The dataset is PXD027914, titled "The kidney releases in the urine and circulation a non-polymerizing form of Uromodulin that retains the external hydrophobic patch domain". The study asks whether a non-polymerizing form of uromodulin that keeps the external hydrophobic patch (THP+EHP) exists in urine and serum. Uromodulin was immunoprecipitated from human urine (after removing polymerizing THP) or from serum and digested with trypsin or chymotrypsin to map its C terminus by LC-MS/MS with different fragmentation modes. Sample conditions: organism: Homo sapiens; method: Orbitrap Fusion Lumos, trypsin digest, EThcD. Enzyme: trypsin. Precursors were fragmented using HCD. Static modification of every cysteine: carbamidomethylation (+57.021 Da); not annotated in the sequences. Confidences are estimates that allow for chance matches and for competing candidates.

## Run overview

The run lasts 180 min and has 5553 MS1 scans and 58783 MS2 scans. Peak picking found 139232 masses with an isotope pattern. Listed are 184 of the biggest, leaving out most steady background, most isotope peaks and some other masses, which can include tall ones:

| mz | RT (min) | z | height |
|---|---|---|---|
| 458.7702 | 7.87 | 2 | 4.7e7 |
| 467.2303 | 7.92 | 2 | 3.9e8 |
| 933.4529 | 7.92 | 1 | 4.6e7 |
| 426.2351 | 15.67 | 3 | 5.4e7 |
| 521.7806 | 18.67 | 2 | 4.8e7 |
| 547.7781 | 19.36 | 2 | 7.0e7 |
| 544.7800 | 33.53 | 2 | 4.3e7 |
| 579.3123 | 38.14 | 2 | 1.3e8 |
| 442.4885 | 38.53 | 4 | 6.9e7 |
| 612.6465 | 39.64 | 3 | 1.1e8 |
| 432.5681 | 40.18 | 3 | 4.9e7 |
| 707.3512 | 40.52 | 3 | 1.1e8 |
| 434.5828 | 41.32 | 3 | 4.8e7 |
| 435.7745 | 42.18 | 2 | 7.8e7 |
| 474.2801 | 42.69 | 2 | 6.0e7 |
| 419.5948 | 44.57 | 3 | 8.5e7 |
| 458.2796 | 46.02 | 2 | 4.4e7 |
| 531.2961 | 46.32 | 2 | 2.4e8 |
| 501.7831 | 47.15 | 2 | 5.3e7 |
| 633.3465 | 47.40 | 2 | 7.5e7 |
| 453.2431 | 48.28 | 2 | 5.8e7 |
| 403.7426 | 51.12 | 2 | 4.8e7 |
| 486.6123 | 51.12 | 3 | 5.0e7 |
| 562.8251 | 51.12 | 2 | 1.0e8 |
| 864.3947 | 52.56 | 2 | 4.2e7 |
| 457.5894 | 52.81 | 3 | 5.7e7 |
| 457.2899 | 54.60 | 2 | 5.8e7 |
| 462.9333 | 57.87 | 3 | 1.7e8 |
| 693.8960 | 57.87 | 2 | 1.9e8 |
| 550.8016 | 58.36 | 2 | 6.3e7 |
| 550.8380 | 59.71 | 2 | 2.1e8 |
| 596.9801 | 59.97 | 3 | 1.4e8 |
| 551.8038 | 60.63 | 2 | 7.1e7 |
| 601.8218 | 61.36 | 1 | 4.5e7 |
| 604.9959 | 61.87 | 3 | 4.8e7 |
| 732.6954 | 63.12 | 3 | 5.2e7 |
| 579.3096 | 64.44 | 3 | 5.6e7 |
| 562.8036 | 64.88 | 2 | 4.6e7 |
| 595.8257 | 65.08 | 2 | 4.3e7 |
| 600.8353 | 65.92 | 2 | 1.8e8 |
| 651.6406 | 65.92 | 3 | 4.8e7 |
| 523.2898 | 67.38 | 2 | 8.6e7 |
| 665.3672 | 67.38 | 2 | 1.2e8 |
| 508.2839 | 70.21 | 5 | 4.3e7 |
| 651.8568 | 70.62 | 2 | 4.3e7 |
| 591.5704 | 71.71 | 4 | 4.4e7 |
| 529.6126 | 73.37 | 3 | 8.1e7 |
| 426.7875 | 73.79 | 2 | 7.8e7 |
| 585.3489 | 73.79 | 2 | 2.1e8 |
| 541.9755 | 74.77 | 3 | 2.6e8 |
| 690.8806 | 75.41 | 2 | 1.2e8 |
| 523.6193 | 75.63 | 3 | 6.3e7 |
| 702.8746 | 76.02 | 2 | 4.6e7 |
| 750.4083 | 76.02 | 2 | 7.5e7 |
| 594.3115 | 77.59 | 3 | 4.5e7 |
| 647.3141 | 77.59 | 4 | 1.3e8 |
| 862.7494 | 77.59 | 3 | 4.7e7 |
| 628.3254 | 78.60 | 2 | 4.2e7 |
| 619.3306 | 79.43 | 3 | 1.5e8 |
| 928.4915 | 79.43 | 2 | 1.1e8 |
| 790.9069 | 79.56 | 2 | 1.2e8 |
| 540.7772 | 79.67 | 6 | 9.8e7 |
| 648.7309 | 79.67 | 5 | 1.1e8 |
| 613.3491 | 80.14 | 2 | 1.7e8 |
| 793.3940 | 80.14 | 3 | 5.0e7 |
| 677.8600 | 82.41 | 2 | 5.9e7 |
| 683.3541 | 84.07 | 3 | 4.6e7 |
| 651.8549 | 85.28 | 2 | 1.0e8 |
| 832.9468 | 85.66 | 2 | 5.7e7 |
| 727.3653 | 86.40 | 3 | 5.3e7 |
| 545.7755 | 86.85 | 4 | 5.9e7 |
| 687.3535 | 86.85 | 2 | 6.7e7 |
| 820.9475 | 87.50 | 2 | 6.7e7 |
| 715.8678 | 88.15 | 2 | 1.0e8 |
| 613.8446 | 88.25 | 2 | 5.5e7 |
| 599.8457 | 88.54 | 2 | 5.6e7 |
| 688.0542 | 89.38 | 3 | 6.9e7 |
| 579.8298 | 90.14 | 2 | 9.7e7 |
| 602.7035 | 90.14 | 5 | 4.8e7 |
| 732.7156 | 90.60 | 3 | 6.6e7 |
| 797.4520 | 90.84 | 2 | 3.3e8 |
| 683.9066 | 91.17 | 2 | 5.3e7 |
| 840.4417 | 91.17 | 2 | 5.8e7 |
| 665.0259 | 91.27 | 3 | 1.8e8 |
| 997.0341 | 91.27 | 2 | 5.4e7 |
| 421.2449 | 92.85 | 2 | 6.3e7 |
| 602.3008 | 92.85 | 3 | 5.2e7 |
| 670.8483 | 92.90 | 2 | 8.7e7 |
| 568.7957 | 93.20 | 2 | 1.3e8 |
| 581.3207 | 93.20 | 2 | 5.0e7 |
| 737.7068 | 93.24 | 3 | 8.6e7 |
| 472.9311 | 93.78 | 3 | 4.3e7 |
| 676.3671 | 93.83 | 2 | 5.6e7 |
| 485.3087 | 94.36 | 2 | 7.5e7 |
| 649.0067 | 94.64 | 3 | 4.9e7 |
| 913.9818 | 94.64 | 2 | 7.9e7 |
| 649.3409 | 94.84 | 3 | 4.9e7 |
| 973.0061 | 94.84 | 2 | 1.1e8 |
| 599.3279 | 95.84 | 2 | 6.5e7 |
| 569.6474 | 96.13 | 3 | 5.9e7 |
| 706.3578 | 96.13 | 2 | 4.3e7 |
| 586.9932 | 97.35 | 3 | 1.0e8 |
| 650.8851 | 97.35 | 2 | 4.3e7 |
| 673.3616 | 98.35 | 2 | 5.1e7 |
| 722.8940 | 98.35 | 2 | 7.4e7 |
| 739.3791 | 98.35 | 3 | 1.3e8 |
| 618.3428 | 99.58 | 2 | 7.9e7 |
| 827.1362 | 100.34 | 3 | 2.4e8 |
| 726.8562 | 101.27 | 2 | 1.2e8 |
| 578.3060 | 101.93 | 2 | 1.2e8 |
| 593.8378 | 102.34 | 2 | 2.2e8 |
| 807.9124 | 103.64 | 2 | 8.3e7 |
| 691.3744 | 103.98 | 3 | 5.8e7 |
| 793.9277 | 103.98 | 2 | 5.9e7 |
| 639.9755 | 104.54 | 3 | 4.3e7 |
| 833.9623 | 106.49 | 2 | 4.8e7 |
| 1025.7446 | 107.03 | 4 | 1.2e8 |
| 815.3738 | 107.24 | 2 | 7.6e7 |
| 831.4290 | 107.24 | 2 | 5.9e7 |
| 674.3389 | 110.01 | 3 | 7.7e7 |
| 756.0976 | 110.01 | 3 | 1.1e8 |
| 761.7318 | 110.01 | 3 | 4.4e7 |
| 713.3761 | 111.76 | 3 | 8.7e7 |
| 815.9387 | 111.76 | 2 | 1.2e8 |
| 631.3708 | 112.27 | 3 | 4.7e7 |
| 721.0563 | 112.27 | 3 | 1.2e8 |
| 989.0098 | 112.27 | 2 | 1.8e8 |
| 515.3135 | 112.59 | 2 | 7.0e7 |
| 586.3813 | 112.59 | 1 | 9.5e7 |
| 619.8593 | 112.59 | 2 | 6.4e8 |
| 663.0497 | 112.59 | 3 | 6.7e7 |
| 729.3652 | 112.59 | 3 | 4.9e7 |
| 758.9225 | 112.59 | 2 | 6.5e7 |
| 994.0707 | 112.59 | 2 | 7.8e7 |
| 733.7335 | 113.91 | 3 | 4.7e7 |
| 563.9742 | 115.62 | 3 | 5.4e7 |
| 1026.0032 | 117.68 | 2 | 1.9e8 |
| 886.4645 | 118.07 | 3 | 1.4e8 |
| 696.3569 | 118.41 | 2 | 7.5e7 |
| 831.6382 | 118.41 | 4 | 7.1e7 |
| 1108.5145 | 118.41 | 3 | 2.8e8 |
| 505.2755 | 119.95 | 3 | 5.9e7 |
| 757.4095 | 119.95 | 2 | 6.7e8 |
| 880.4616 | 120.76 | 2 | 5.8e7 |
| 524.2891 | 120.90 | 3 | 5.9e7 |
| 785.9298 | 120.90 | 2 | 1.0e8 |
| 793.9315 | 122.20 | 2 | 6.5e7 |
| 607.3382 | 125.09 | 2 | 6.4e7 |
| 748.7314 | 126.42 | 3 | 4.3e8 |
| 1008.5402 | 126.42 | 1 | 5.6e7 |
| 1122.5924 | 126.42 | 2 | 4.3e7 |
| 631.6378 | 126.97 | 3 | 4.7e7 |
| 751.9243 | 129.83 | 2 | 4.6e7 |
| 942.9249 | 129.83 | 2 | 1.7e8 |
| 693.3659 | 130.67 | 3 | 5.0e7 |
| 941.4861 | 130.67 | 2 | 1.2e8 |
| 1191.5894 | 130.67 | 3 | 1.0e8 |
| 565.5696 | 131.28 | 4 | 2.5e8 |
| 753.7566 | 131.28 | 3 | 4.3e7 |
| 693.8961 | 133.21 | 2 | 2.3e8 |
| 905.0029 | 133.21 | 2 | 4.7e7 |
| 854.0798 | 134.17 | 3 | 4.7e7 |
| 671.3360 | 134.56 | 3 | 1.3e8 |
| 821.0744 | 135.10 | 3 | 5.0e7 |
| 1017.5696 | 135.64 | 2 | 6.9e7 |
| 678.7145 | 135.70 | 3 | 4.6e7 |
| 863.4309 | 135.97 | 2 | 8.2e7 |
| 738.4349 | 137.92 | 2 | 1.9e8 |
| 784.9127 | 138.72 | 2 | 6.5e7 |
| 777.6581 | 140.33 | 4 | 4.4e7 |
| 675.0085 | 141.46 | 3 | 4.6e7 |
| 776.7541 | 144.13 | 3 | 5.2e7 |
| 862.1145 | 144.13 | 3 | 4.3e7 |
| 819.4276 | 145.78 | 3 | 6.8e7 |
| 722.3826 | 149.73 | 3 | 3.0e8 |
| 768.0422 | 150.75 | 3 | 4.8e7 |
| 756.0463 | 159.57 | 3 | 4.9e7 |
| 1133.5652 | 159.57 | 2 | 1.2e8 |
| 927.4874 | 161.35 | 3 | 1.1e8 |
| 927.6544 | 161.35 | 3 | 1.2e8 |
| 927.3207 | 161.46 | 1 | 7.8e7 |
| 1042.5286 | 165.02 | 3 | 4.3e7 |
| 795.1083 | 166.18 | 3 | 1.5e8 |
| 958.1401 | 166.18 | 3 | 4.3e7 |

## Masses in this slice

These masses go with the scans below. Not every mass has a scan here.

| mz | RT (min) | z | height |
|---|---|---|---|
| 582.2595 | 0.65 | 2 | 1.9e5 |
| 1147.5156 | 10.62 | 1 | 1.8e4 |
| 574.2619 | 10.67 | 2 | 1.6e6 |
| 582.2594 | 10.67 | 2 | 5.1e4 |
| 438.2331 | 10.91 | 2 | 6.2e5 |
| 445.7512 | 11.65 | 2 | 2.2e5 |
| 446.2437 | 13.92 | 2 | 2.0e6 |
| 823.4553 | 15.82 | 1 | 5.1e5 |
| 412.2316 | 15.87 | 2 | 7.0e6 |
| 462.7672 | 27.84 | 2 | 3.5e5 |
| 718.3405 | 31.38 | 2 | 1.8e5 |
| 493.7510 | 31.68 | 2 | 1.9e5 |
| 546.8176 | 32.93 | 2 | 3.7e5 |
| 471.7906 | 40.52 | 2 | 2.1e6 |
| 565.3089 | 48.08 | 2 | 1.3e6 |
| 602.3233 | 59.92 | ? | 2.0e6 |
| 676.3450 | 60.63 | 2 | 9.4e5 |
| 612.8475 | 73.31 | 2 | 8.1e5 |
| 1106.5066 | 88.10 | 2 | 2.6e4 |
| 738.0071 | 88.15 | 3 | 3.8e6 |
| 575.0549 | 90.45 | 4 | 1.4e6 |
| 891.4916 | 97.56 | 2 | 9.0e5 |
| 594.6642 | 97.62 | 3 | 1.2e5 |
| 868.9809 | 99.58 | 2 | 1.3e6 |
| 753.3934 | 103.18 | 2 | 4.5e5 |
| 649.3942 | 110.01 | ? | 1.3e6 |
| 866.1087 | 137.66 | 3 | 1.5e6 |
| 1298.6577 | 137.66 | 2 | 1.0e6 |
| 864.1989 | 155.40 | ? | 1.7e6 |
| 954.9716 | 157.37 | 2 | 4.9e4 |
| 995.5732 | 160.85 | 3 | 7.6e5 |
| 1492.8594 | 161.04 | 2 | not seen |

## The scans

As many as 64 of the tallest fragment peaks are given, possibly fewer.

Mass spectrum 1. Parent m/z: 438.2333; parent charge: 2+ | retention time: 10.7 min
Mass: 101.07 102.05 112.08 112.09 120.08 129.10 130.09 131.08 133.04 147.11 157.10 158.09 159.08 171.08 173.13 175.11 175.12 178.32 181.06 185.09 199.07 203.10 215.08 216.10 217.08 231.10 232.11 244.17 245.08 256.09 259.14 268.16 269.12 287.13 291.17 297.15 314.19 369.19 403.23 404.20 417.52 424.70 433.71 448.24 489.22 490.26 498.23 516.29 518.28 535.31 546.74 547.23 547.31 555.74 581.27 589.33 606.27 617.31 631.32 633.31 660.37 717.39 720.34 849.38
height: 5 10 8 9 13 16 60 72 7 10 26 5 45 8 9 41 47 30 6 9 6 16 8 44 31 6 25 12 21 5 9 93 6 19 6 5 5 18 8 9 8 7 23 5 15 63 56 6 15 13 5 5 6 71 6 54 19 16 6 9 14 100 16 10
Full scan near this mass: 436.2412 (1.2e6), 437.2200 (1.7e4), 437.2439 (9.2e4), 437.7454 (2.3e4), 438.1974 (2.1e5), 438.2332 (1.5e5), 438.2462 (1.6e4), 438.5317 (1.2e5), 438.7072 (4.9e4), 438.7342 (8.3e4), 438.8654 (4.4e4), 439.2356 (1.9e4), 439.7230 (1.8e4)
Assigned peaks: 112.09 = Imm-R-NH3, 131.08 = a2, 158.09 = y1-NH3, 159.08 = b2, 175.12 = y1, 216.10 = b3, 259.14 = a4, 269.12 = b4-H2O, 287.13 = b4, 403.23 = y3, 490.26 = y4, 589.33 = y5, 660.37 = y6, 717.39 = y7
Likeliest peptide: SAGAVSLDR
Certainty: uncertain
Other candidates: SAGAVSVER, uncertain
Different peptides fit this precursor.

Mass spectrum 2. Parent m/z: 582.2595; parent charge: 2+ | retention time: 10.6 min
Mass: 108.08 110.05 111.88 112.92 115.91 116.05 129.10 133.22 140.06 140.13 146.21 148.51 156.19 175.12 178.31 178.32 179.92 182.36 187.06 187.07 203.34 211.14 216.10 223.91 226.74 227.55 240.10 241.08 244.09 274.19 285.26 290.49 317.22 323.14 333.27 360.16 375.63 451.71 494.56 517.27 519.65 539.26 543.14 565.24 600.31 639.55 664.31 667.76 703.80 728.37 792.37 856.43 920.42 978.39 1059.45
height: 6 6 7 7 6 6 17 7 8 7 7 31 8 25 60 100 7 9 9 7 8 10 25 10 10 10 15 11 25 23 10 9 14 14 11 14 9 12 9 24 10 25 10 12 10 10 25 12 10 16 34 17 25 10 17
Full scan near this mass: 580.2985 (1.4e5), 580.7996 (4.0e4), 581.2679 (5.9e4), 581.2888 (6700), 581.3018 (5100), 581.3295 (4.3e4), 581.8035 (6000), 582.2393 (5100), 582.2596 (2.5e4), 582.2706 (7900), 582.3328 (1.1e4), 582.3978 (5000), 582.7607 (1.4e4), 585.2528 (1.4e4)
Assigned peaks: 175.12 = y1, 216.10 = a2, 244.09 = b2, 274.19 = y2, 451.71 = y7-H2O 2+, 517.27 = y4, 600.31 = y5-CH4SO, 664.31 = y5, 728.37 = y6-CH4SO, 792.37 = y6, 856.43 = y7-CH4SO, 920.42 = y7
Likeliest peptide: NEQQM[+15.9949]NEVR
Certainty: secure

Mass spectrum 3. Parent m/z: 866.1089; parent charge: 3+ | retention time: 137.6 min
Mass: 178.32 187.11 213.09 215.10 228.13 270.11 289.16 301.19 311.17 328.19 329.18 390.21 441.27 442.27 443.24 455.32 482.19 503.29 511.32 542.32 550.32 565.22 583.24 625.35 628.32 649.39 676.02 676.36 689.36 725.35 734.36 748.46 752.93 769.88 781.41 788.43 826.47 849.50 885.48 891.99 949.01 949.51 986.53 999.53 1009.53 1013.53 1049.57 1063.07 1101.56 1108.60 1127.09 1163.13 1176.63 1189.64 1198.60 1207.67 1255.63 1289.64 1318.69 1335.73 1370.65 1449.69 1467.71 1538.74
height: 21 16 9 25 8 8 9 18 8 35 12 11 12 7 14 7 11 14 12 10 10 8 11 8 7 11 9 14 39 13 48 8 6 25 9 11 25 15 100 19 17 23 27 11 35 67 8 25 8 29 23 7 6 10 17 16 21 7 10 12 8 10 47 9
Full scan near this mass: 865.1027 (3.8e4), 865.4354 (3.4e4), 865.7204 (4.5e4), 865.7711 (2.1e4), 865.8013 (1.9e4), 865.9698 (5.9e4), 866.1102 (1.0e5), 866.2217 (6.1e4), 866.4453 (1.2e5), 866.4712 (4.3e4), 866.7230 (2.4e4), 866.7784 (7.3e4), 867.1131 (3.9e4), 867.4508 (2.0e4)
Assigned peaks: 187.11 = a2, 213.09 = int PD, 215.10 = b2, 270.11 = int PDG, 289.16 = y3, 311.17 = int SLQ-H2O, 328.19 = b3, 329.18 = int SLQ, 390.21 = y4, 441.27 = b4, 443.24 = y9 2+, 482.19 = int PDGPD, 503.29 = y5, 542.32 = b5, 583.24 = int PDGPDT, 625.35 = b6-H2O, 628.32 = y13 2+, 689.36 = y7, 725.35 = y15-H2O 2+, 734.36 = y15 2+, 769.88 = y16 2+, 788.43 = y8, 885.48 = y9, 986.53 = y10, 1101.56 = y11, 1198.60 = y12, 1255.63 = y13, 1370.65 = y14, 1449.69 = y15-H2O, 1467.71 = y15, 1538.74 = y16
Likeliest peptide: DVLLTTSSLQAPDGPDTPVGELTGGR
Certainty: secure

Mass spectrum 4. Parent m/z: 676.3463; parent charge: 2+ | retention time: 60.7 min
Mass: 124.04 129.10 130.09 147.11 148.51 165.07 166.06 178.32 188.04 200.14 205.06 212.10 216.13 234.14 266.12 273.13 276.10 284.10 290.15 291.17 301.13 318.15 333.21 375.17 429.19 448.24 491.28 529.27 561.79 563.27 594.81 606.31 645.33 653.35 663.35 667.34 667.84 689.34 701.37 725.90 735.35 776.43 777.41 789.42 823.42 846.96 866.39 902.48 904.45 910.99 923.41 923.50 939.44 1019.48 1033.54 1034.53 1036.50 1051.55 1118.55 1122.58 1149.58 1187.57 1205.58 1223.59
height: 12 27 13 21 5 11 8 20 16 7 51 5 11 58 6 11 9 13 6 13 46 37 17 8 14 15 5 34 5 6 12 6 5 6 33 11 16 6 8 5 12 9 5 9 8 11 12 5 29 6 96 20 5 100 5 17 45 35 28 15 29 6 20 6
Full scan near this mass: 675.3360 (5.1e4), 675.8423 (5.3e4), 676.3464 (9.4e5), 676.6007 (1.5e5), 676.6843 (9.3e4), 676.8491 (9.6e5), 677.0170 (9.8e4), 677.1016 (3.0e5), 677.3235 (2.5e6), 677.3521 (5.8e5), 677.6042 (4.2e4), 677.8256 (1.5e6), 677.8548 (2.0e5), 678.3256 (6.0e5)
Assigned peaks: 129.10 = y1-H2O, 130.09 = y1-NH3, 147.11 = y1, 216.13 = y2-H2O, 234.14 = y2, 333.21 = y3, 448.24 = y4, 529.27 = b5, 563.27 = y5, 667.34 = precursor-H2O 2+, 667.84 = precursor-NH3 2+, 789.42 = b7, 823.42 = y7, 904.45 = b8, 1019.48 = b9, 1118.55 = b10, 1187.57 = b11-H2O, 1205.58 = b11
Likeliest peptide: RTVGDFIDDVSK
Certainty: secure
Likely interfering peptide: GM[+15.9949]ILGMEDTVSGK (2+), giving 205.06 = b2, 291.17 = y3, 318.15 = b3, 491.28 = y5, 606.31 = y6, 735.35 = y7, 866.39 = y8, 923.41 = y9, 1036.50 = y10, 1149.58 = y11

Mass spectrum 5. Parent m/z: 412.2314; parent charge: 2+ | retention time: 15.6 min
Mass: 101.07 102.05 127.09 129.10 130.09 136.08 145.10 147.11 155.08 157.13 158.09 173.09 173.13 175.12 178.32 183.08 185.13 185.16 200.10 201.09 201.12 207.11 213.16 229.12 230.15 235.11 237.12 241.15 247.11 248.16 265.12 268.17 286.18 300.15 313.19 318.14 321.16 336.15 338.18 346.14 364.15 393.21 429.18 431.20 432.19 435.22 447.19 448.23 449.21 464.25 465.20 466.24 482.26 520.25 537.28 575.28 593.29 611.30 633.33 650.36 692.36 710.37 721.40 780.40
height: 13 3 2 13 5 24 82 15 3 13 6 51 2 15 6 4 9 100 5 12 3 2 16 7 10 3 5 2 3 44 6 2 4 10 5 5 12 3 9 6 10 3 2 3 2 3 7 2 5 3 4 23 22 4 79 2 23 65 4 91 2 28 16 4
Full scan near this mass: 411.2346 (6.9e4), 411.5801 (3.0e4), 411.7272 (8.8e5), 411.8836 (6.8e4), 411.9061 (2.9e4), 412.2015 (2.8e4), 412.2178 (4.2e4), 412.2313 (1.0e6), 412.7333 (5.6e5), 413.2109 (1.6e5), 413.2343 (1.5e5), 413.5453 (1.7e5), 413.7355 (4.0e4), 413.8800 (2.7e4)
Assigned peaks: 102.05 = Imm-E, 129.10 = y1-H2O, 130.09 = y1-NH3, 136.08 = Imm-Y, 147.11 = y1, 185.16 = a2, 213.16 = b2, 230.15 = y2-H2O, 248.16 = y2, 300.15 = int VEA, 318.14 = int AYT-H2O, 336.15 = int AYT, 346.14 = int EAY-H2O, 364.15 = int EAY, 393.21 = y3-H2O, 464.25 = y4-H2O, 465.20 = int EAYT, 482.26 = y4, 593.29 = y5-H2O, 611.30 = y5, 692.36 = y6-H2O, 710.37 = y6
Likeliest peptide: LVEAYTK
Certainty: probable
Likely interfering peptide: TALAQYR (2+), giving 173.09 = b2, 175.12 = y1, 286.18 = b3, 338.18 = y2, 466.24 = y3, 537.28 = y4, 650.36 = y5, 721.40 = y6

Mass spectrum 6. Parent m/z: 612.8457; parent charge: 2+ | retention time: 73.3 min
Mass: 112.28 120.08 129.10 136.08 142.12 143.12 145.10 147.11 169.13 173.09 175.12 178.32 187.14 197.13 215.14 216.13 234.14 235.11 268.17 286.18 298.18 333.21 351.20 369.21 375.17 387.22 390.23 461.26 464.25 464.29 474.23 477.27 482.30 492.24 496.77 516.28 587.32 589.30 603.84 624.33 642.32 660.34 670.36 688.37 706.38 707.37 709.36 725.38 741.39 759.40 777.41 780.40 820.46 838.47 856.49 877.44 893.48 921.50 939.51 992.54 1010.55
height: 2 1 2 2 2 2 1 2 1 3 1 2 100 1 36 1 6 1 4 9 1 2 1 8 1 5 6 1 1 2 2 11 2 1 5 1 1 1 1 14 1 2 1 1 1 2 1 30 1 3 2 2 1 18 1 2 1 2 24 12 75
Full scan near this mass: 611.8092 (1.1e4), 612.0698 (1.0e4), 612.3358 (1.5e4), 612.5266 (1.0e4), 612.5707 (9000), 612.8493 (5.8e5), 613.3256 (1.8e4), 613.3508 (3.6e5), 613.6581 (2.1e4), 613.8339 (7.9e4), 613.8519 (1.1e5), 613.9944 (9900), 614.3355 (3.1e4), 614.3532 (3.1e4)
Assigned peaks: 120.08 = Imm-F, 129.10 = y1-H2O, 145.10 = int AT-CO, 147.11 = y1, 173.09 = int AT, 187.14 = a2, 197.13 = b2-H2O, 215.14 = b2, 216.13 = y2-H2O, 234.14 = y2, 235.11 = int FS, 268.17 = b3-H2O, 286.18 = b3, 333.21 = y3, 369.21 = b4-H2O, 387.22 = b4, 390.23 = y4, 461.26 = y9-H2O 2+, 477.27 = y5, 482.30 = b5-H2O, 496.77 = y10-H2O 2+, 603.84 = precursor-H2O 2+, 624.33 = y6, 707.37 = y7-H2O, 725.38 = y7, 820.46 = y8-H2O, 838.47 = y8, 921.50 = y9-H2O, 939.51 = y9, 992.54 = y10-H2O, 1010.55 = y10
Likeliest peptide: TIATLTFSGVSK
Certainty: secure

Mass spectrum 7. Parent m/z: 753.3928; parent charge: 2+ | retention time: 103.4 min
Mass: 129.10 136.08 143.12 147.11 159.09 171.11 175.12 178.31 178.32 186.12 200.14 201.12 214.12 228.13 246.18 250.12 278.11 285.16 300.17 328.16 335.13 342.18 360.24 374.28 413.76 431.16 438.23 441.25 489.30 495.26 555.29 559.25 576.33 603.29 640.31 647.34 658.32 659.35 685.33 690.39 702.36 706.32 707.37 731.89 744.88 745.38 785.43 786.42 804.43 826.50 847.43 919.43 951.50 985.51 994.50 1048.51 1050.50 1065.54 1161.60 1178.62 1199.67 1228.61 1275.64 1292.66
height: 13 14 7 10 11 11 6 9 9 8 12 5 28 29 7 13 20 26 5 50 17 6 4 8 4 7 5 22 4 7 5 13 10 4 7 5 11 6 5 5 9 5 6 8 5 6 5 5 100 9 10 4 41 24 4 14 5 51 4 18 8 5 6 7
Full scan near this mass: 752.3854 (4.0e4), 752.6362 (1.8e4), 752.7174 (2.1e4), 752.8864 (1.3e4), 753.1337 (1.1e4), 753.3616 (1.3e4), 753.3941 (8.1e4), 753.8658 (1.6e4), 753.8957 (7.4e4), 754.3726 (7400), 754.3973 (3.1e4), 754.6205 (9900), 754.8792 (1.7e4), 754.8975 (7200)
Assigned peaks: 129.10 = y1-H2O, 147.11 = y1, 186.12 = a2, 200.14 = int LN-CO, 214.12 = b2, 228.13 = int LN, 246.18 = y2, 300.17 = a3, 328.16 = b3, 342.18 = int NLN, 374.28 = y3, 431.16 = int PMSD, 441.25 = b4, 489.30 = y4, 555.29 = b5, 559.25 = int PMSDK, 576.33 = y5, 658.32 = int PMSDKV, 685.33 = b6-NH3, 702.36 = b6, 707.37 = y6, 744.88 = precursor-NH3 2+, 745.38 = precursor-NH3 2+ isotope, 786.42 = y7-H2O, 804.43 = y7, 951.50 = y8, 1048.51 = y9-NH3, 1065.54 = y9, 1161.60 = y10-NH3, 1178.62 = y10, 1275.64 = y11-NH3, 1292.66 = y11
Likeliest peptide: [+43.0058]-GLNLNFPMSDKVK
Certainty: probable

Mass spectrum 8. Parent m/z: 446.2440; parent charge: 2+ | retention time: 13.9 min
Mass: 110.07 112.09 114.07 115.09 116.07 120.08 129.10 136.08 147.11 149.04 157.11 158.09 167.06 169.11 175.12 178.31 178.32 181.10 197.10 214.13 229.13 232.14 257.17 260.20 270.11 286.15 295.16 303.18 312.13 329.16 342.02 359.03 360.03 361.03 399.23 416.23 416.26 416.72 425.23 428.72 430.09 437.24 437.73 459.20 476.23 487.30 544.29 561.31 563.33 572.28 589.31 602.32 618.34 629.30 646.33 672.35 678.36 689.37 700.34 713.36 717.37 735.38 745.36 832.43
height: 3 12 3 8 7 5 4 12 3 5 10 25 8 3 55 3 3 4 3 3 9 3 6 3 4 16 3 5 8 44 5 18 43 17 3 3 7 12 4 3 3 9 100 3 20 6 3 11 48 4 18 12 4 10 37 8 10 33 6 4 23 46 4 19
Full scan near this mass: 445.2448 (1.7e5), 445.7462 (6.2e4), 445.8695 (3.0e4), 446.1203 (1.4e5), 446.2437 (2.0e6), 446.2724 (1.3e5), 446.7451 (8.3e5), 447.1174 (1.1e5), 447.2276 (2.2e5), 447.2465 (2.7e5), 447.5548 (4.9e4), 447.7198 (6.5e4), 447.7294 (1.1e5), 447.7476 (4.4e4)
Assigned peaks: 112.09 = Imm-R-NH3, 120.08 = Imm-F, 157.11 = y1-H2O, 158.09 = y1-NH3, 175.12 = y1, 197.10 = b2-NH3, 214.13 = b2, 229.13 = y2-NH3, 286.15 = y3-NH3, 295.16 = b5 2+, 303.18 = y3, 312.13 = b3-NH3, 329.16 = b3, 399.23 = y4-NH3, 416.26 = y4, 437.24 = precursor-H2O 2+, 437.73 = precursor-NH3 2+, 459.20 = b4-NH3, 476.23 = b4, 561.31 = a5, 563.33 = y5, 572.28 = b5-NH3, 589.31 = b5, 618.34 = a6, 629.30 = b6-NH3, 646.33 = b6, 678.36 = y6, 689.37 = a7, 700.34 = b7-NH3, 717.37 = b7, 735.38 = y7
Likeliest peptide: RGDFLGAR
Certainty: secure

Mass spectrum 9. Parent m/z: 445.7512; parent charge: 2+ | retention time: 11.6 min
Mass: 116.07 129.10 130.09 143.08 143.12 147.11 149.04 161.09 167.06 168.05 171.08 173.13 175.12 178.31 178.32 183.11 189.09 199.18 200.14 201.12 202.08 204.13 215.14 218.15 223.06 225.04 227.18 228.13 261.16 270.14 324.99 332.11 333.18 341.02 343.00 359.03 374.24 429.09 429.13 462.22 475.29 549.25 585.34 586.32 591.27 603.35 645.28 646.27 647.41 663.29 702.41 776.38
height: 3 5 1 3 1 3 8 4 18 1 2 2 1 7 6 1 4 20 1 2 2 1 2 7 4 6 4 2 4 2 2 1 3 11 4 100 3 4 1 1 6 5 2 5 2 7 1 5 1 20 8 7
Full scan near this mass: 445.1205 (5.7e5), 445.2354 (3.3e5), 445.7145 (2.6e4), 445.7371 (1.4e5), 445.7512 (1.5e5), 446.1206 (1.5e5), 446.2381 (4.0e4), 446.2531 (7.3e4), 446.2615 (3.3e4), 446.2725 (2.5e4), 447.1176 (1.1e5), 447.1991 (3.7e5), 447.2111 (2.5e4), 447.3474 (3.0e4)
Assigned peaks: 129.10 = y1-H2O, 130.09 = y1-NH3, 147.11 = y1, 161.09 = a2, 171.08 = b2-H2O, 189.09 = b2, 204.13 = y2, 261.16 = y3, 270.14 = b3-H2O, 374.24 = y4, 475.29 = y5, 585.34 = y6-H2O, 586.32 = y6-NH3, 603.35 = y6, 702.41 = y7
Likeliest peptide: STVQTLGGK
Certainty: secure

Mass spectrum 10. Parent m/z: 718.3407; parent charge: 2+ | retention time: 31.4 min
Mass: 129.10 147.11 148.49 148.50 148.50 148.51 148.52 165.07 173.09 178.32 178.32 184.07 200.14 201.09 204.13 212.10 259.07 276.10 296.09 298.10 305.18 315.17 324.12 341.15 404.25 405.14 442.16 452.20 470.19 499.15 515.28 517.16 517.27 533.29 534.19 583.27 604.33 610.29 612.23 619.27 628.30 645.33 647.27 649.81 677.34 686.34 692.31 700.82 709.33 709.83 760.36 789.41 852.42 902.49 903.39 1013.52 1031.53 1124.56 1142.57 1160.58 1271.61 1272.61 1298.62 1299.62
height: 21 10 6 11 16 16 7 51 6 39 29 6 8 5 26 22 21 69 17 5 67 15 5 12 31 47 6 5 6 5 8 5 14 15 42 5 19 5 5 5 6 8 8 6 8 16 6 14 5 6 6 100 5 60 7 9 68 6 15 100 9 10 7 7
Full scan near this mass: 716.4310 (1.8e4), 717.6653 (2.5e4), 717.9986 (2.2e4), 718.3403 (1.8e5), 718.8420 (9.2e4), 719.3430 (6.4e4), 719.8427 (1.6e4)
Assigned peaks: 129.10 = y1-H2O, 147.11 = y1, 173.09 = int AE-CO, 201.09 = int AE, 204.13 = y2, 212.10 = b2-CH4SO, 259.07 = b2-NH3, 276.10 = b2, 305.18 = y3, 341.15 = b3-CH4SO, 404.25 = y4, 405.14 = b3, 470.19 = b4-CH4SO, 515.28 = y5-H2O, 517.16 = b4-NH3, 533.29 = y5, 534.19 = b4, 583.27 = b5-CH4SO, 604.33 = y6, 619.27 = a5, 647.27 = b5, 686.34 = precursor-CH4SO 2+, 709.33 = precursor-H2O 2+, 709.83 = precursor-NH3 2+, 789.41 = y8, 902.49 = y9, 903.39 = b8, 1013.52 = y10-H2O, 1031.53 = y10, 1142.57 = y11-H2O, 1160.58 = y11, 1271.61 = y12-NH3, 1272.61 = y12-NH3 isotope
Likeliest peptide: M[+15.9949]QEELANAEVTGK
Certainty: secure

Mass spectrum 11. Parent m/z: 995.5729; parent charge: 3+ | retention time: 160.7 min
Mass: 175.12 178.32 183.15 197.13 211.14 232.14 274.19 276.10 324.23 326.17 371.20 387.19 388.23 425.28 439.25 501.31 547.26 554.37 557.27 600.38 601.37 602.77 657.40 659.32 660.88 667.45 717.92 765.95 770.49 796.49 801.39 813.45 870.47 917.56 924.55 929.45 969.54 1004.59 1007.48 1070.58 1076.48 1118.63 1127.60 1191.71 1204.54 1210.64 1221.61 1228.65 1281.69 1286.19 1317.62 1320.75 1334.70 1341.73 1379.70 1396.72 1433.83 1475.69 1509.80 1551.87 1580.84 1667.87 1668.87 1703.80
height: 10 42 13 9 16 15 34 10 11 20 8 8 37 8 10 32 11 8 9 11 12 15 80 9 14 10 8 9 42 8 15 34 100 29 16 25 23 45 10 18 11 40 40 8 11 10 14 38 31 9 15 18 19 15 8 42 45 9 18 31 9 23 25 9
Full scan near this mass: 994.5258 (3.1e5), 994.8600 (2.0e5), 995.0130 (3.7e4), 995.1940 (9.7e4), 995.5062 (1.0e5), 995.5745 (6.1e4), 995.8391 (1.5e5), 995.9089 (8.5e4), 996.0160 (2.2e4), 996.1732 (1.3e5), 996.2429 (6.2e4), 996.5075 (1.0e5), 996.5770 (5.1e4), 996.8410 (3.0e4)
Assigned peaks: 175.12 = y1, 274.19 = y2, 324.23 = int LPI, 326.17 = int PVE, 371.20 = y3-H2O, 425.28 = int PILT, 439.25 = int PVEL, 554.37 = b5, 601.37 = y5, 660.88 = b13 2+, 667.45 = b6, 765.95 = b15 2+, 796.49 = b7, 813.45 = y7, 870.47 = y8, 924.55 = b9, 969.54 = y9, 1070.58 = y10, 1127.60 = y11, 1191.71 = b12, 1210.64 = y12-H2O, 1228.65 = y12, 1320.75 = b13, 1341.73 = y13, 1433.83 = b14, 1551.87 = y15
Likeliest peptide: KAQLIIEGAAPVELPILTGTVGPDVIDVR
Certainty: secure
Likely interfering peptide: VDREGPFQM[+15.9949]QISALDYNSFLGVIGVGR (3+), giving 232.14 = y2, 388.23 = y4, 501.31 = y5, 557.27 = b5, 600.38 = y6, 657.40 = y7, 770.49 = y8, 801.39 = b7, 917.56 = y9, 929.45 = b8, 1004.59 = y10, 1076.48 = b9, 1118.63 = y11, 1204.54 = b10, 1281.69 = y12, 1317.62 = b11, 1396.72 = y13, 1475.69 = b13, 1509.80 = y14, 1580.84 = y15, 1667.87 = y16, 1703.80 = b15

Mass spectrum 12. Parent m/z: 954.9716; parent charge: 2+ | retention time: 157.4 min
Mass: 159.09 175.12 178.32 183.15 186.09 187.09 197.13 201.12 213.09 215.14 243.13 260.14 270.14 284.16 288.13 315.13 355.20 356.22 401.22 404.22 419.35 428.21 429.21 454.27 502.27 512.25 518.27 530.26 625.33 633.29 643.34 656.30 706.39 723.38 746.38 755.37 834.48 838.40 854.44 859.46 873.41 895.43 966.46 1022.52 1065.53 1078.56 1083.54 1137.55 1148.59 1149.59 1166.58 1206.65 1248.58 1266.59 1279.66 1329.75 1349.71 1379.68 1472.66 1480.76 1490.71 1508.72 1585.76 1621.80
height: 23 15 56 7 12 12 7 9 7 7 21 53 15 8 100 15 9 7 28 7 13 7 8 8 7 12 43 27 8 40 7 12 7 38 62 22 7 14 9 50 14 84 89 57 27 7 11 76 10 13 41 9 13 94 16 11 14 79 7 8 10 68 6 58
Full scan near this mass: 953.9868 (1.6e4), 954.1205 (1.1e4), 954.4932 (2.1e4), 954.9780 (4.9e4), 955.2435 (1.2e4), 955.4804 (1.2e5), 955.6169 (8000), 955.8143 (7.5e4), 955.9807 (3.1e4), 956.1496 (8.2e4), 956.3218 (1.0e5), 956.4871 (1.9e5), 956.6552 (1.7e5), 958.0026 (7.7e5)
Assigned peaks: 159.09 = Imm-W, 175.12 = y1, 215.14 = int LE-CO, 243.13 = int LE, 260.14 = a2, 288.13 = b2, 356.22 = int LEL, 401.22 = b3, 404.22 = y3, 429.21 = int WLE, 502.27 = a4, 512.25 = b4-H2O, 518.27 = y4, 530.26 = b4, 625.33 = b5-H2O, 633.29 = y5, 643.34 = b5, 746.38 = y6, 859.46 = y7, 1022.52 = y8, 1137.55 = y9, 1248.58 = y10-H2O, 1266.59 = y10, 1379.68 = y11, 1490.71 = y12-H2O, 1508.72 = y12, 1621.80 = y13
Likeliest peptide: TWLELEDYILDNTQR
Certainty: secure

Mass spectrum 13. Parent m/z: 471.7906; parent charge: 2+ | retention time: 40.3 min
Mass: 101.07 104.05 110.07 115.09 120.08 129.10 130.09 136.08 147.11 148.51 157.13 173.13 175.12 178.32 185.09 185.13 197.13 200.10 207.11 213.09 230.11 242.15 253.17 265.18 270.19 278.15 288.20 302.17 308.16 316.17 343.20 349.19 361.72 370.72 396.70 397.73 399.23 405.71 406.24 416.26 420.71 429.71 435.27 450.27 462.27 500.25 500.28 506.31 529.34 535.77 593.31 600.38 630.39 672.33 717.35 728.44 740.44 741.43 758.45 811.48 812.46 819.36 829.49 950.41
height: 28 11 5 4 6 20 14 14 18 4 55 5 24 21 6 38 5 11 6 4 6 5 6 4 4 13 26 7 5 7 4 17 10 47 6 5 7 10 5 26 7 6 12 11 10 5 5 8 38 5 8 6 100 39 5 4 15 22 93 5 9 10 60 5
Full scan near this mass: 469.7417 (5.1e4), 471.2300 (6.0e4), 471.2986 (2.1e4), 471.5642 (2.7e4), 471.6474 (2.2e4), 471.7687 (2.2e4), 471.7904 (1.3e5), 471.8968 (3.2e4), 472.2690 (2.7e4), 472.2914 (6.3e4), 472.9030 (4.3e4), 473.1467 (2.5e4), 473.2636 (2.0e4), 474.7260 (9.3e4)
Assigned peaks: 101.07 = Imm-Q, 157.13 = a2, 175.12 = y1, 185.13 = b2, 200.10 = int AQ, 230.11 = int QT, 242.15 = int LQ, 265.18 = y4 2+, 288.20 = y2, 343.20 = int QTL, 370.72 = y6-H2O 2+, 399.23 = y3-NH3, 406.24 = y7-H2O 2+, 416.26 = y3, 529.34 = y4, 630.39 = y5, 740.44 = y6-H2O, 741.43 = y6-NH3, 758.45 = y6, 811.48 = y7-H2O, 812.46 = y7-NH3, 829.49 = y7
Likeliest peptide: LAQTLQLR
Certainty: secure
Likely interfering peptide: LRTEGDM[+15.9949]MLAMK (3+), giving 147.11 = y1, 270.19 = b2, 278.15 = y2, 349.19 = y3, 462.27 = y4, 500.28 = b4, 593.31 = y5, 672.33 = b6, 819.36 = b7, 950.41 = b8

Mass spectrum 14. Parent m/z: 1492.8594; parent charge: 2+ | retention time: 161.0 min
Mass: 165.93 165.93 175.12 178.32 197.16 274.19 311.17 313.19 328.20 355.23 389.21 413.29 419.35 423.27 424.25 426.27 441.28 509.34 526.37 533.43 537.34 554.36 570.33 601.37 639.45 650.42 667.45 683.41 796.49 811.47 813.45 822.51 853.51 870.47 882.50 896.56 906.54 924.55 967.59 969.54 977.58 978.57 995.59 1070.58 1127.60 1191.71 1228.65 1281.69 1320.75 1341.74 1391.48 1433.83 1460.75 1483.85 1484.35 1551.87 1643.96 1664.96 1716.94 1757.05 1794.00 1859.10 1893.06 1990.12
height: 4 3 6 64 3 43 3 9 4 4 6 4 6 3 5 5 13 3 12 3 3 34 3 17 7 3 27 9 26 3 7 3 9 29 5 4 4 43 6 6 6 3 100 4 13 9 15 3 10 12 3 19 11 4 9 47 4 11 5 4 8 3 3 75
The same neutral mass as scan 11, at another charge and at about the same time. Shared peaks include that scan's y7, y8, y9, y10, y11, y12, y13 and y15.
Assigned peaks: 175.12 = y1, 274.19 = y2, 311.17 = b3-NH3, 313.19 = int AQL, 328.20 = b3, 355.23 = int QLI, 389.21 = y3, 413.29 = a4, 423.27 = b4-H2O, 424.25 = b4-NH3, 426.27 = int AQLI, 441.28 = b4, 526.37 = a5, 537.34 = b5-NH3, 554.36 = b5, 601.37 = y5, 639.45 = a6, 650.42 = b6-NH3, 667.45 = b6, 796.49 = b7, 813.45 = y7, 853.51 = b8, 870.47 = y8, 896.56 = a9, 906.54 = b9-H2O, 924.55 = b9, 967.59 = a10, 969.54 = y9, 977.58 = b10-H2O, 978.57 = b10-NH3, 995.59 = b10, 1070.58 = y10, 1127.60 = y11, 1191.71 = b12, 1228.65 = y12, 1320.75 = b13, 1341.74 = y13, 1433.83 = b14, 1483.85 = precursor-H2O 2+, 1484.35 = precursor-NH3 2+, 1551.87 = y15, 1643.96 = b16, 1664.96 = y16, 1757.05 = b17, 1794.00 = y17, 1893.06 = y18, 1990.12 = y19
Likeliest peptide: KAQLIIEGAAPVELPILTGTVGPDVIDVR
Certainty: secure

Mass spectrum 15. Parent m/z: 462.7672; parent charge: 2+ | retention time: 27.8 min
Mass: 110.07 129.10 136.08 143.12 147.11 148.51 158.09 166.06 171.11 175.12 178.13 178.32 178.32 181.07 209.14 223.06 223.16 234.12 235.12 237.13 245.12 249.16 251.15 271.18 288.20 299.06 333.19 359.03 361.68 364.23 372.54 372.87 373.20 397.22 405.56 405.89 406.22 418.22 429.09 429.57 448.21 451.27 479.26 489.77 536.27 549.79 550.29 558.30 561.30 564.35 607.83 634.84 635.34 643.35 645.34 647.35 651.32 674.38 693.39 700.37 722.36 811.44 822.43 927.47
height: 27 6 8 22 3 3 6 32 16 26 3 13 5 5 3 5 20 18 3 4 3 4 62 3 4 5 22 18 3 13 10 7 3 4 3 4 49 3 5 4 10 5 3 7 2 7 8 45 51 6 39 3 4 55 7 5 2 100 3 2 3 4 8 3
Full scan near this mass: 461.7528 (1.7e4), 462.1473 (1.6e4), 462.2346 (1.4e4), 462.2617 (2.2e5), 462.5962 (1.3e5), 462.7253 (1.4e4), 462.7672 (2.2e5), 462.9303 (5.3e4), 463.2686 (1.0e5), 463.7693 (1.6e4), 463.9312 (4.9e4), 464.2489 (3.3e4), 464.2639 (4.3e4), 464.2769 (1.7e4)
Assigned peaks: 110.07 = Imm-H, 158.09 = y1-NH3, 175.12 = y1, 223.16 = a2, 245.12 = y2-NH3, 251.15 = b2, 333.19 = y3, 364.23 = b3, 397.22 = y7-H2O 2+, 406.22 = y7 2+, 448.21 = y4, 479.26 = int HLLD, 561.30 = y5, 674.38 = y6, 811.44 = y7
Likeliest peptide: IHLLDASR
Certainty: secure

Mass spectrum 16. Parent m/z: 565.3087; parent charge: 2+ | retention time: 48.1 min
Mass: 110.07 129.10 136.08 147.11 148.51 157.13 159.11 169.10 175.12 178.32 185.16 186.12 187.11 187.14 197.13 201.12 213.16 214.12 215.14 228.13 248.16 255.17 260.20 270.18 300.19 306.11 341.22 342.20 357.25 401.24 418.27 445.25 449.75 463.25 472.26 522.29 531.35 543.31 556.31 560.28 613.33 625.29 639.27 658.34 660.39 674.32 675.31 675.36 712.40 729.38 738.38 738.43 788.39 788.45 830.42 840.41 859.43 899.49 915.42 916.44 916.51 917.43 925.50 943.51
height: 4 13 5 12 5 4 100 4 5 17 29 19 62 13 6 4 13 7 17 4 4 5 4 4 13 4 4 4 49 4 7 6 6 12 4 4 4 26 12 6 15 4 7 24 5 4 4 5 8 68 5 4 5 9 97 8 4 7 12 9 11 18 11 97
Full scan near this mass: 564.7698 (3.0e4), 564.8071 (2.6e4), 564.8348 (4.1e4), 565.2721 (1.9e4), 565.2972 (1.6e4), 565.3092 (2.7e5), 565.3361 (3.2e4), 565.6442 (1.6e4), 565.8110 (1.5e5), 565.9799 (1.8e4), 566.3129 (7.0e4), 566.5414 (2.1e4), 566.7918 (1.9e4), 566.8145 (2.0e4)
Assigned peaks: 129.10 = y1-H2O, 147.11 = y1, 159.11 = a2, 169.10 = b2-H2O, 185.16 = int VL-CO, 187.11 = b2, 187.14 = int LT-CO, 197.13 = int LT-H2O, 213.16 = int VL, 215.14 = int LT, 260.20 = y2, 300.19 = b3, 357.25 = y3, 401.24 = b4, 463.25 = y9-H2O 2+, 472.26 = y9 2+, 543.31 = y5, 556.31 = precursor-H2O 2+, 658.34 = y6, 729.38 = y7, 830.42 = y8, 925.50 = y9-H2O, 943.51 = y9
Likeliest peptide: SVLTADGEPLK
Certainty: secure

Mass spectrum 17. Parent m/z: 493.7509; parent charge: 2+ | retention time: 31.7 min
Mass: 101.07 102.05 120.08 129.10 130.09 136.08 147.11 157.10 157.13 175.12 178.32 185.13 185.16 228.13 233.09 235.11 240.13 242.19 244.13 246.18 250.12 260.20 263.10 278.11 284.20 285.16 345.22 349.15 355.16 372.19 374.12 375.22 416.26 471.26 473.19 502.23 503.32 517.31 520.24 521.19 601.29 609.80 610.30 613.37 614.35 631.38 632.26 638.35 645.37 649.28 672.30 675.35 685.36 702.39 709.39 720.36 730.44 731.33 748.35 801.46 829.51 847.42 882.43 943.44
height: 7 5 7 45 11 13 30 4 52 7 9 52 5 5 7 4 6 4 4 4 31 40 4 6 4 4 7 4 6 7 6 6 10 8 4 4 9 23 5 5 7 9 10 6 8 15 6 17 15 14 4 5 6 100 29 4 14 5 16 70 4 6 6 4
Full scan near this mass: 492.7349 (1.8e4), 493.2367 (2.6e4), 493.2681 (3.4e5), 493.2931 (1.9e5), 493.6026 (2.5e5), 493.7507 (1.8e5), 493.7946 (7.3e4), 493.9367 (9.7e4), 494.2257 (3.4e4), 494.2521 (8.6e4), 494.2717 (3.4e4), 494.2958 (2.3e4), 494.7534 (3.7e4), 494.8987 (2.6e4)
Assigned peaks: 120.08 = Imm-F, 129.10 = y1-H2O, 130.09 = y1-NH3, 136.08 = Imm-Y, 147.11 = y1, 246.18 = y2, 250.12 = a2, 278.11 = b2, 349.15 = b3, 638.35 = y6, 709.39 = y7
Likeliest peptide: NYAGTSFVK
Certainty: secure
Likely interfering peptide: KFDEEVVQKDIK (3+), giving 260.20 = y2, 375.22 = y3, 503.32 = y4, 520.24 = b4, 631.38 = y5, 649.28 = b5, 730.44 = y6, 748.35 = b6, 829.51 = y7, 847.42 = b7

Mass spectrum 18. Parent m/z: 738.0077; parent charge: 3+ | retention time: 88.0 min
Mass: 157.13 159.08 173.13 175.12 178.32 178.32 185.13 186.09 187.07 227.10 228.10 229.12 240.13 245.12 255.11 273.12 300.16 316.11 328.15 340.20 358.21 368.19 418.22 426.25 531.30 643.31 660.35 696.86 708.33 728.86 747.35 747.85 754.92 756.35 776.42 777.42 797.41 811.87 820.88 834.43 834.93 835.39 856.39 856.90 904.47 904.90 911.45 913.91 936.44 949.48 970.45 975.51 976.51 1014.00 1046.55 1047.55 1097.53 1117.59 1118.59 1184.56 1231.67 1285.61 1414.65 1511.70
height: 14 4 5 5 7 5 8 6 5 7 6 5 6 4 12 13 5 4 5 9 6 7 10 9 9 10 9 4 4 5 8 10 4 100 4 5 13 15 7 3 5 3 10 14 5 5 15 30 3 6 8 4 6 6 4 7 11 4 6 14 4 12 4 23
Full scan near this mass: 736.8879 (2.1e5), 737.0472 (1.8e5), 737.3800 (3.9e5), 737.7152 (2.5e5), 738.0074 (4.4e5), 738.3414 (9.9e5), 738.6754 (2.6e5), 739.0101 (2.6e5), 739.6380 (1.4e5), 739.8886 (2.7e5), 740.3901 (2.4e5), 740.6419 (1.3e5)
Assigned peaks: 159.08 = int DA-CO, 175.12 = y1, 186.09 = b3, 187.07 = int DA, 227.10 = int EP, 229.12 = int ID, 245.12 = a4, 255.11 = b4-H2O, 273.12 = b4, 300.16 = int IDA, 316.11 = int DAE, 328.15 = int PET, 368.19 = b5-H2O, 418.22 = y3, 531.30 = y4, 643.31 = y10 2+, 660.35 = y5, 747.35 = y12-H2O 2+, 747.85 = y12-NH3 2+, 756.35 = y12 2+, 797.41 = y6, 811.87 = y13-H2O 2+, 820.88 = y13 2+, 856.39 = y14 2+, 856.90 = y14 2+ isotope, 904.90 = y15-H2O 2+, 911.45 = y7, 913.91 = y15 2+, 970.45 = y16 2+, 1097.53 = y8, 1184.56 = y9, 1285.61 = y10, 1414.65 = y11, 1511.70 = y12
Likeliest peptide: GAGSIDAEPETSWNHELGWR
Certainty: secure
Likely interfering peptide: AIETQCYLLAAAQGGVHPGPR (3+), giving 185.13 = b2, 426.25 = y4, 776.42 = y8, 904.47 = y9, 975.51 = y10, 1046.55 = y11, 1117.59 = y12

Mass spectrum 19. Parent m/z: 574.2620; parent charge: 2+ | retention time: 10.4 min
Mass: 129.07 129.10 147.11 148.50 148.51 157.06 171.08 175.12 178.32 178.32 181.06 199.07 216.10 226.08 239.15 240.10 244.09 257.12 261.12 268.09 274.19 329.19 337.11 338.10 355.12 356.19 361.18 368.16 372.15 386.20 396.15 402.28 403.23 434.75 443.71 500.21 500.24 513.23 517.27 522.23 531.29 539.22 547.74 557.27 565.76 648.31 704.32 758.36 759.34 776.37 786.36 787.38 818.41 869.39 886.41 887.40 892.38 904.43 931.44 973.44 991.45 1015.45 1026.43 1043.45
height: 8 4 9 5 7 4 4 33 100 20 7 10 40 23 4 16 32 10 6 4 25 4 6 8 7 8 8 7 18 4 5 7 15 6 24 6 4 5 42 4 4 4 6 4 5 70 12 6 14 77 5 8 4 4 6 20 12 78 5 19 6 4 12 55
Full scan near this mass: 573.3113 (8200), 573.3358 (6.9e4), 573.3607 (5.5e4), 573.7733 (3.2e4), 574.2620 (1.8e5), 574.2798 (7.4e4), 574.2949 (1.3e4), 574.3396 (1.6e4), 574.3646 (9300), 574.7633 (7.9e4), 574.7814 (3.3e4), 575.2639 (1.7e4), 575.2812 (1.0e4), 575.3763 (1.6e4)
Compared with scan 2, this peptide measures about 16.00 Da lighter. Shared peaks include that scan's b2, y1, y2 and y4. Shifted by that mass: scan 2's y5 to 648.31, y6 to 776.37, y7 to 904.43.
Assigned peaks: 175.12 = y1, 216.10 = a2, 226.08 = b2-H2O, 244.09 = b2, 257.12 = int QQ, 274.19 = y2, 355.12 = b3-NH3, 372.15 = b3, 386.20 = y3-NH3, 403.23 = y3, 443.71 = y7-H2O 2+, 500.21 = b4, 500.24 = y4-NH3, 517.27 = y4, 648.31 = y5, 758.36 = y6-H2O, 759.34 = y6-NH3, 776.37 = y6, 886.41 = y7-H2O, 887.40 = y7-NH3, 904.43 = y7, 1015.45 = y8-H2O
Likeliest peptide: NEQQMNEVR
Certainty: secure

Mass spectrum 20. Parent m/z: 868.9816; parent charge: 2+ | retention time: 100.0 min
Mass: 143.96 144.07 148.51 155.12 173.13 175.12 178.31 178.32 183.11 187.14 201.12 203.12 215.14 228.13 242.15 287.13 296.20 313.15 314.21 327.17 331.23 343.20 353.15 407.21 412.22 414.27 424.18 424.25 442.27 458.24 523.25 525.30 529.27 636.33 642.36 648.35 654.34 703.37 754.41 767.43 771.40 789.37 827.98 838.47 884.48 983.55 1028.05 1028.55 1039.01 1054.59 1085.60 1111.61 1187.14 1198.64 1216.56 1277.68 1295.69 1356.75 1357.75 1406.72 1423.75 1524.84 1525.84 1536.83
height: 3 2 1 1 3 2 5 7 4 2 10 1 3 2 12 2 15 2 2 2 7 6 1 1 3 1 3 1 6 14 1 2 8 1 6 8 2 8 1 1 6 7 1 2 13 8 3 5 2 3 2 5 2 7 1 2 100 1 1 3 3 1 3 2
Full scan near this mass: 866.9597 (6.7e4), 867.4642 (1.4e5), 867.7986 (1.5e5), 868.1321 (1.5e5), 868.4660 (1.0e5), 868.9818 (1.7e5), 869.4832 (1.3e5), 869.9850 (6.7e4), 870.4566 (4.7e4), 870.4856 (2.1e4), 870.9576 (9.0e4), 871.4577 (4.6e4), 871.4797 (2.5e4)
Assigned peaks: 173.13 = a2, 175.12 = y1, 183.11 = b2-H2O, 187.14 = int TL-CO, 201.12 = b2, 215.14 = int TL, 228.13 = int GAV, 242.15 = int LQ, 287.13 = y2-NH3, 296.20 = b3-H2O, 313.15 = int QPS, 314.21 = b3, 343.20 = int TLQ, 412.22 = int PSGAV, 414.27 = a4, 424.25 = b4-H2O, 442.27 = b4, 458.24 = y4, 525.30 = int PSGAVL, 529.27 = y5, 642.36 = y6, 648.35 = y13 2+, 703.37 = y14-H2O 2+, 754.41 = b8, 771.40 = y7, 884.48 = y8, 983.55 = y9, 1054.59 = y10, 1111.61 = y11, 1198.64 = y12, 1277.68 = y13-H2O, 1295.69 = y13, 1406.72 = y14-NH3, 1423.75 = y14, 1536.83 = y15
Likeliest peptide: VTLQPSGAVLELAPGER
Certainty: secure

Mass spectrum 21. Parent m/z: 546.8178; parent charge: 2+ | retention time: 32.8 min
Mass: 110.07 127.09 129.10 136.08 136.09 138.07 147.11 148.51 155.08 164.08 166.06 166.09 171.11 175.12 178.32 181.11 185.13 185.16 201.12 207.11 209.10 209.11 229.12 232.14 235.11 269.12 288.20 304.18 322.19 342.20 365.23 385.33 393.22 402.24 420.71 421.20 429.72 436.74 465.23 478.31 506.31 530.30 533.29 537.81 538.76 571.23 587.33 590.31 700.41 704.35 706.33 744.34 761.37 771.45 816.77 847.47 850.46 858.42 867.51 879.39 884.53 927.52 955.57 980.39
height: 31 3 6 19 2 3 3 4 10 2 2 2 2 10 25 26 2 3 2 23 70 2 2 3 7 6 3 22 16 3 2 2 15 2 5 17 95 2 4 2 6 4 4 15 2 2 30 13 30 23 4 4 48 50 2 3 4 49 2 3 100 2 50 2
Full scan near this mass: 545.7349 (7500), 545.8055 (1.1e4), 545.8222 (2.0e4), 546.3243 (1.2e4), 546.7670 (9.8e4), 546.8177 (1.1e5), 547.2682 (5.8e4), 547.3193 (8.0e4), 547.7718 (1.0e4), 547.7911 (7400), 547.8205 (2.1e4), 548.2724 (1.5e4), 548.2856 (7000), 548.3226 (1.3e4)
Assigned peaks: 110.07 = Imm-H, 171.11 = int LG, 175.12 = y1, 181.11 = a2, 185.13 = int AL, 209.10 = b2, 232.14 = y2, 304.18 = b3-H2O, 322.19 = b3, 365.23 = a4, 393.22 = b4, 478.31 = a5, 506.31 = b5, 530.30 = y5, 537.81 = precursor-H2O 2+, 587.33 = y6, 700.41 = y7, 771.45 = y8, 867.51 = y9-NH3, 884.53 = y9, 955.57 = y10
Likeliest peptide: HALALGGQLGR
Certainty: secure
Likely interfering peptide: YAPGNGMNIR (2+), giving 235.11 = b2, 288.20 = y2, 402.24 = y3, 533.29 = y4, 590.31 = y5, 704.35 = y6, 761.37 = y7, 858.42 = y8

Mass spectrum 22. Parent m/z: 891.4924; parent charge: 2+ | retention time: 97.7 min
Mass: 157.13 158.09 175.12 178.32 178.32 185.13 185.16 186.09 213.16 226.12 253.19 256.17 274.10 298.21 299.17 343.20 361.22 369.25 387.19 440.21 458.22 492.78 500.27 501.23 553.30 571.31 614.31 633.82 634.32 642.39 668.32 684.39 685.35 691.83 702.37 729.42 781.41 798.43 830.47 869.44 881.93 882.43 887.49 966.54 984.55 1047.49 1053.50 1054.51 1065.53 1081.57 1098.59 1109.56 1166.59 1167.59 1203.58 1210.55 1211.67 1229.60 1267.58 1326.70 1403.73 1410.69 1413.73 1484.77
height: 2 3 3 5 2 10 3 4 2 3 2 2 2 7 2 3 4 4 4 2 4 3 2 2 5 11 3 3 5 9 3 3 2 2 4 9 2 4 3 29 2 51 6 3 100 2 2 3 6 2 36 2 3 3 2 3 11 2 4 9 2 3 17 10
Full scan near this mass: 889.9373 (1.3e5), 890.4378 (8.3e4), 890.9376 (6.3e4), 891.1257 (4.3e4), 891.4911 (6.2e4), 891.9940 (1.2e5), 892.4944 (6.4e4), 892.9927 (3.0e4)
Assigned peaks: 157.13 = a2, 158.09 = y1-NH3, 175.12 = y1, 185.13 = b2, 256.17 = int AIA, 274.10 = int ASD, 298.21 = b3, 343.20 = int AIAS, 361.22 = y3, 369.25 = b4, 387.19 = int IASD, 440.21 = int DLNP, 492.78 = y10 2+, 553.30 = b6-H2O, 571.31 = b6, 642.39 = y6, 684.39 = b7, 729.42 = y7, 781.41 = b8-NH3, 798.43 = b8, 830.47 = y8, 887.49 = y9, 966.54 = y10-H2O, 984.55 = y10, 1081.57 = y11-NH3, 1098.59 = y11, 1211.67 = y12, 1326.70 = y13, 1413.73 = y14, 1484.77 = y15
Likeliest peptide: IAIASDLNPGTSPALSVR
Certainty: secure

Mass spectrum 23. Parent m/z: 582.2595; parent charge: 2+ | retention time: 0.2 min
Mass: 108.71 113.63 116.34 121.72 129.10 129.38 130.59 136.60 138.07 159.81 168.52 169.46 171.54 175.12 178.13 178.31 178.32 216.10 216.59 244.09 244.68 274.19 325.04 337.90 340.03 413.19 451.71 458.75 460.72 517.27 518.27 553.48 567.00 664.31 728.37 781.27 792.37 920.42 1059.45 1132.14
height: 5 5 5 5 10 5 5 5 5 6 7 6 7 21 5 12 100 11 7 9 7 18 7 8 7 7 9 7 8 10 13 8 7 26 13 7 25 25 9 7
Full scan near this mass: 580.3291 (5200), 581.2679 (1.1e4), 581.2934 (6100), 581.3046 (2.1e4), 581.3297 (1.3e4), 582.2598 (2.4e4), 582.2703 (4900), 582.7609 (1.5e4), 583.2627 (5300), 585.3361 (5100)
Same precursor as scan 2, but 10 min earlier. Recurring here: scan 2's b2, y1, y2, y4, y5, y6 and y7.
Assigned peaks: 175.12 = y1, 216.10 = a2, 244.09 = b2, 274.19 = y2, 451.71 = y7-H2O 2+, 460.72 = y7 2+, 517.27 = y4, 664.31 = y5, 728.37 = y6-CH4SO, 792.37 = y6, 920.42 = y7
Likeliest peptide: NEQQM[+15.9949]NEVR
Certainty: secure

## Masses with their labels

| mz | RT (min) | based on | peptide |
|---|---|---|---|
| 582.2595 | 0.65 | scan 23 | NEQQM[+15.9949]NEVR |
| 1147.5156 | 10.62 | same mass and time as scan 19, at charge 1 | NEQQMNEVR |
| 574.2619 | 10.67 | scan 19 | NEQQMNEVR |
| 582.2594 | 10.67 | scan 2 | NEQQM[+15.9949]NEVR |
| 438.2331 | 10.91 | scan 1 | SAGAVSLDR (only a guess) |
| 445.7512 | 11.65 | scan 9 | STVQTLGGK |
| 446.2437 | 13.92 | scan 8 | RGDFLGAR |
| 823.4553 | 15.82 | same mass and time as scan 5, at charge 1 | LVEAYTK |
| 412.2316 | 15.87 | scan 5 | LVEAYTK |
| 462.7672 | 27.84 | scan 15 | IHLLDASR |
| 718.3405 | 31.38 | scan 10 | M[+15.9949]QEELANAEVTGK |
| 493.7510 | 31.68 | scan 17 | NYAGTSFVK |
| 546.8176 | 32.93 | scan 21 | HALALGGQLGR |
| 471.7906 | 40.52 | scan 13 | LAQTLQLR |
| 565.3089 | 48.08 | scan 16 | SVLTADGEPLK |
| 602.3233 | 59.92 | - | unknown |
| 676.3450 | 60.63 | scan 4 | RTVGDFIDDVSK |
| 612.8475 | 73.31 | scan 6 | TIATLTFSGVSK |
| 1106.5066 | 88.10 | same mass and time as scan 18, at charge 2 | GAGSIDAEPETSWNHELGWR |
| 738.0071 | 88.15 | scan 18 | GAGSIDAEPETSWNHELGWR |
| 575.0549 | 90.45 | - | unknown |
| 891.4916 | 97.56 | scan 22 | IAIASDLNPGTSPALSVR |
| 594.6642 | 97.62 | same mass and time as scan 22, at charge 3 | IAIASDLNPGTSPALSVR |
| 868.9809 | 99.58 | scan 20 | VTLQPSGAVLELAPGER |
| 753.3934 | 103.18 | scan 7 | [+43.0058]-GLNLNFPMSDKVK |
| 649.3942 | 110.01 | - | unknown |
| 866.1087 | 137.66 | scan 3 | DVLLTTSSLQAPDGPDTPVGELTGGR |
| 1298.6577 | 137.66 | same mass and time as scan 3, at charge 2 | DVLLTTSSLQAPDGPDTPVGELTGGR |
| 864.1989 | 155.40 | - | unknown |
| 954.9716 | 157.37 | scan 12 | TWLELEDYILDNTQR |
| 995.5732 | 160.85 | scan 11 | KAQLIIEGAAPVELPILTGTVGPDVIDVR |
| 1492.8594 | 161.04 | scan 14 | KAQLIIEGAAPVELPILTGTVGPDVIDVR |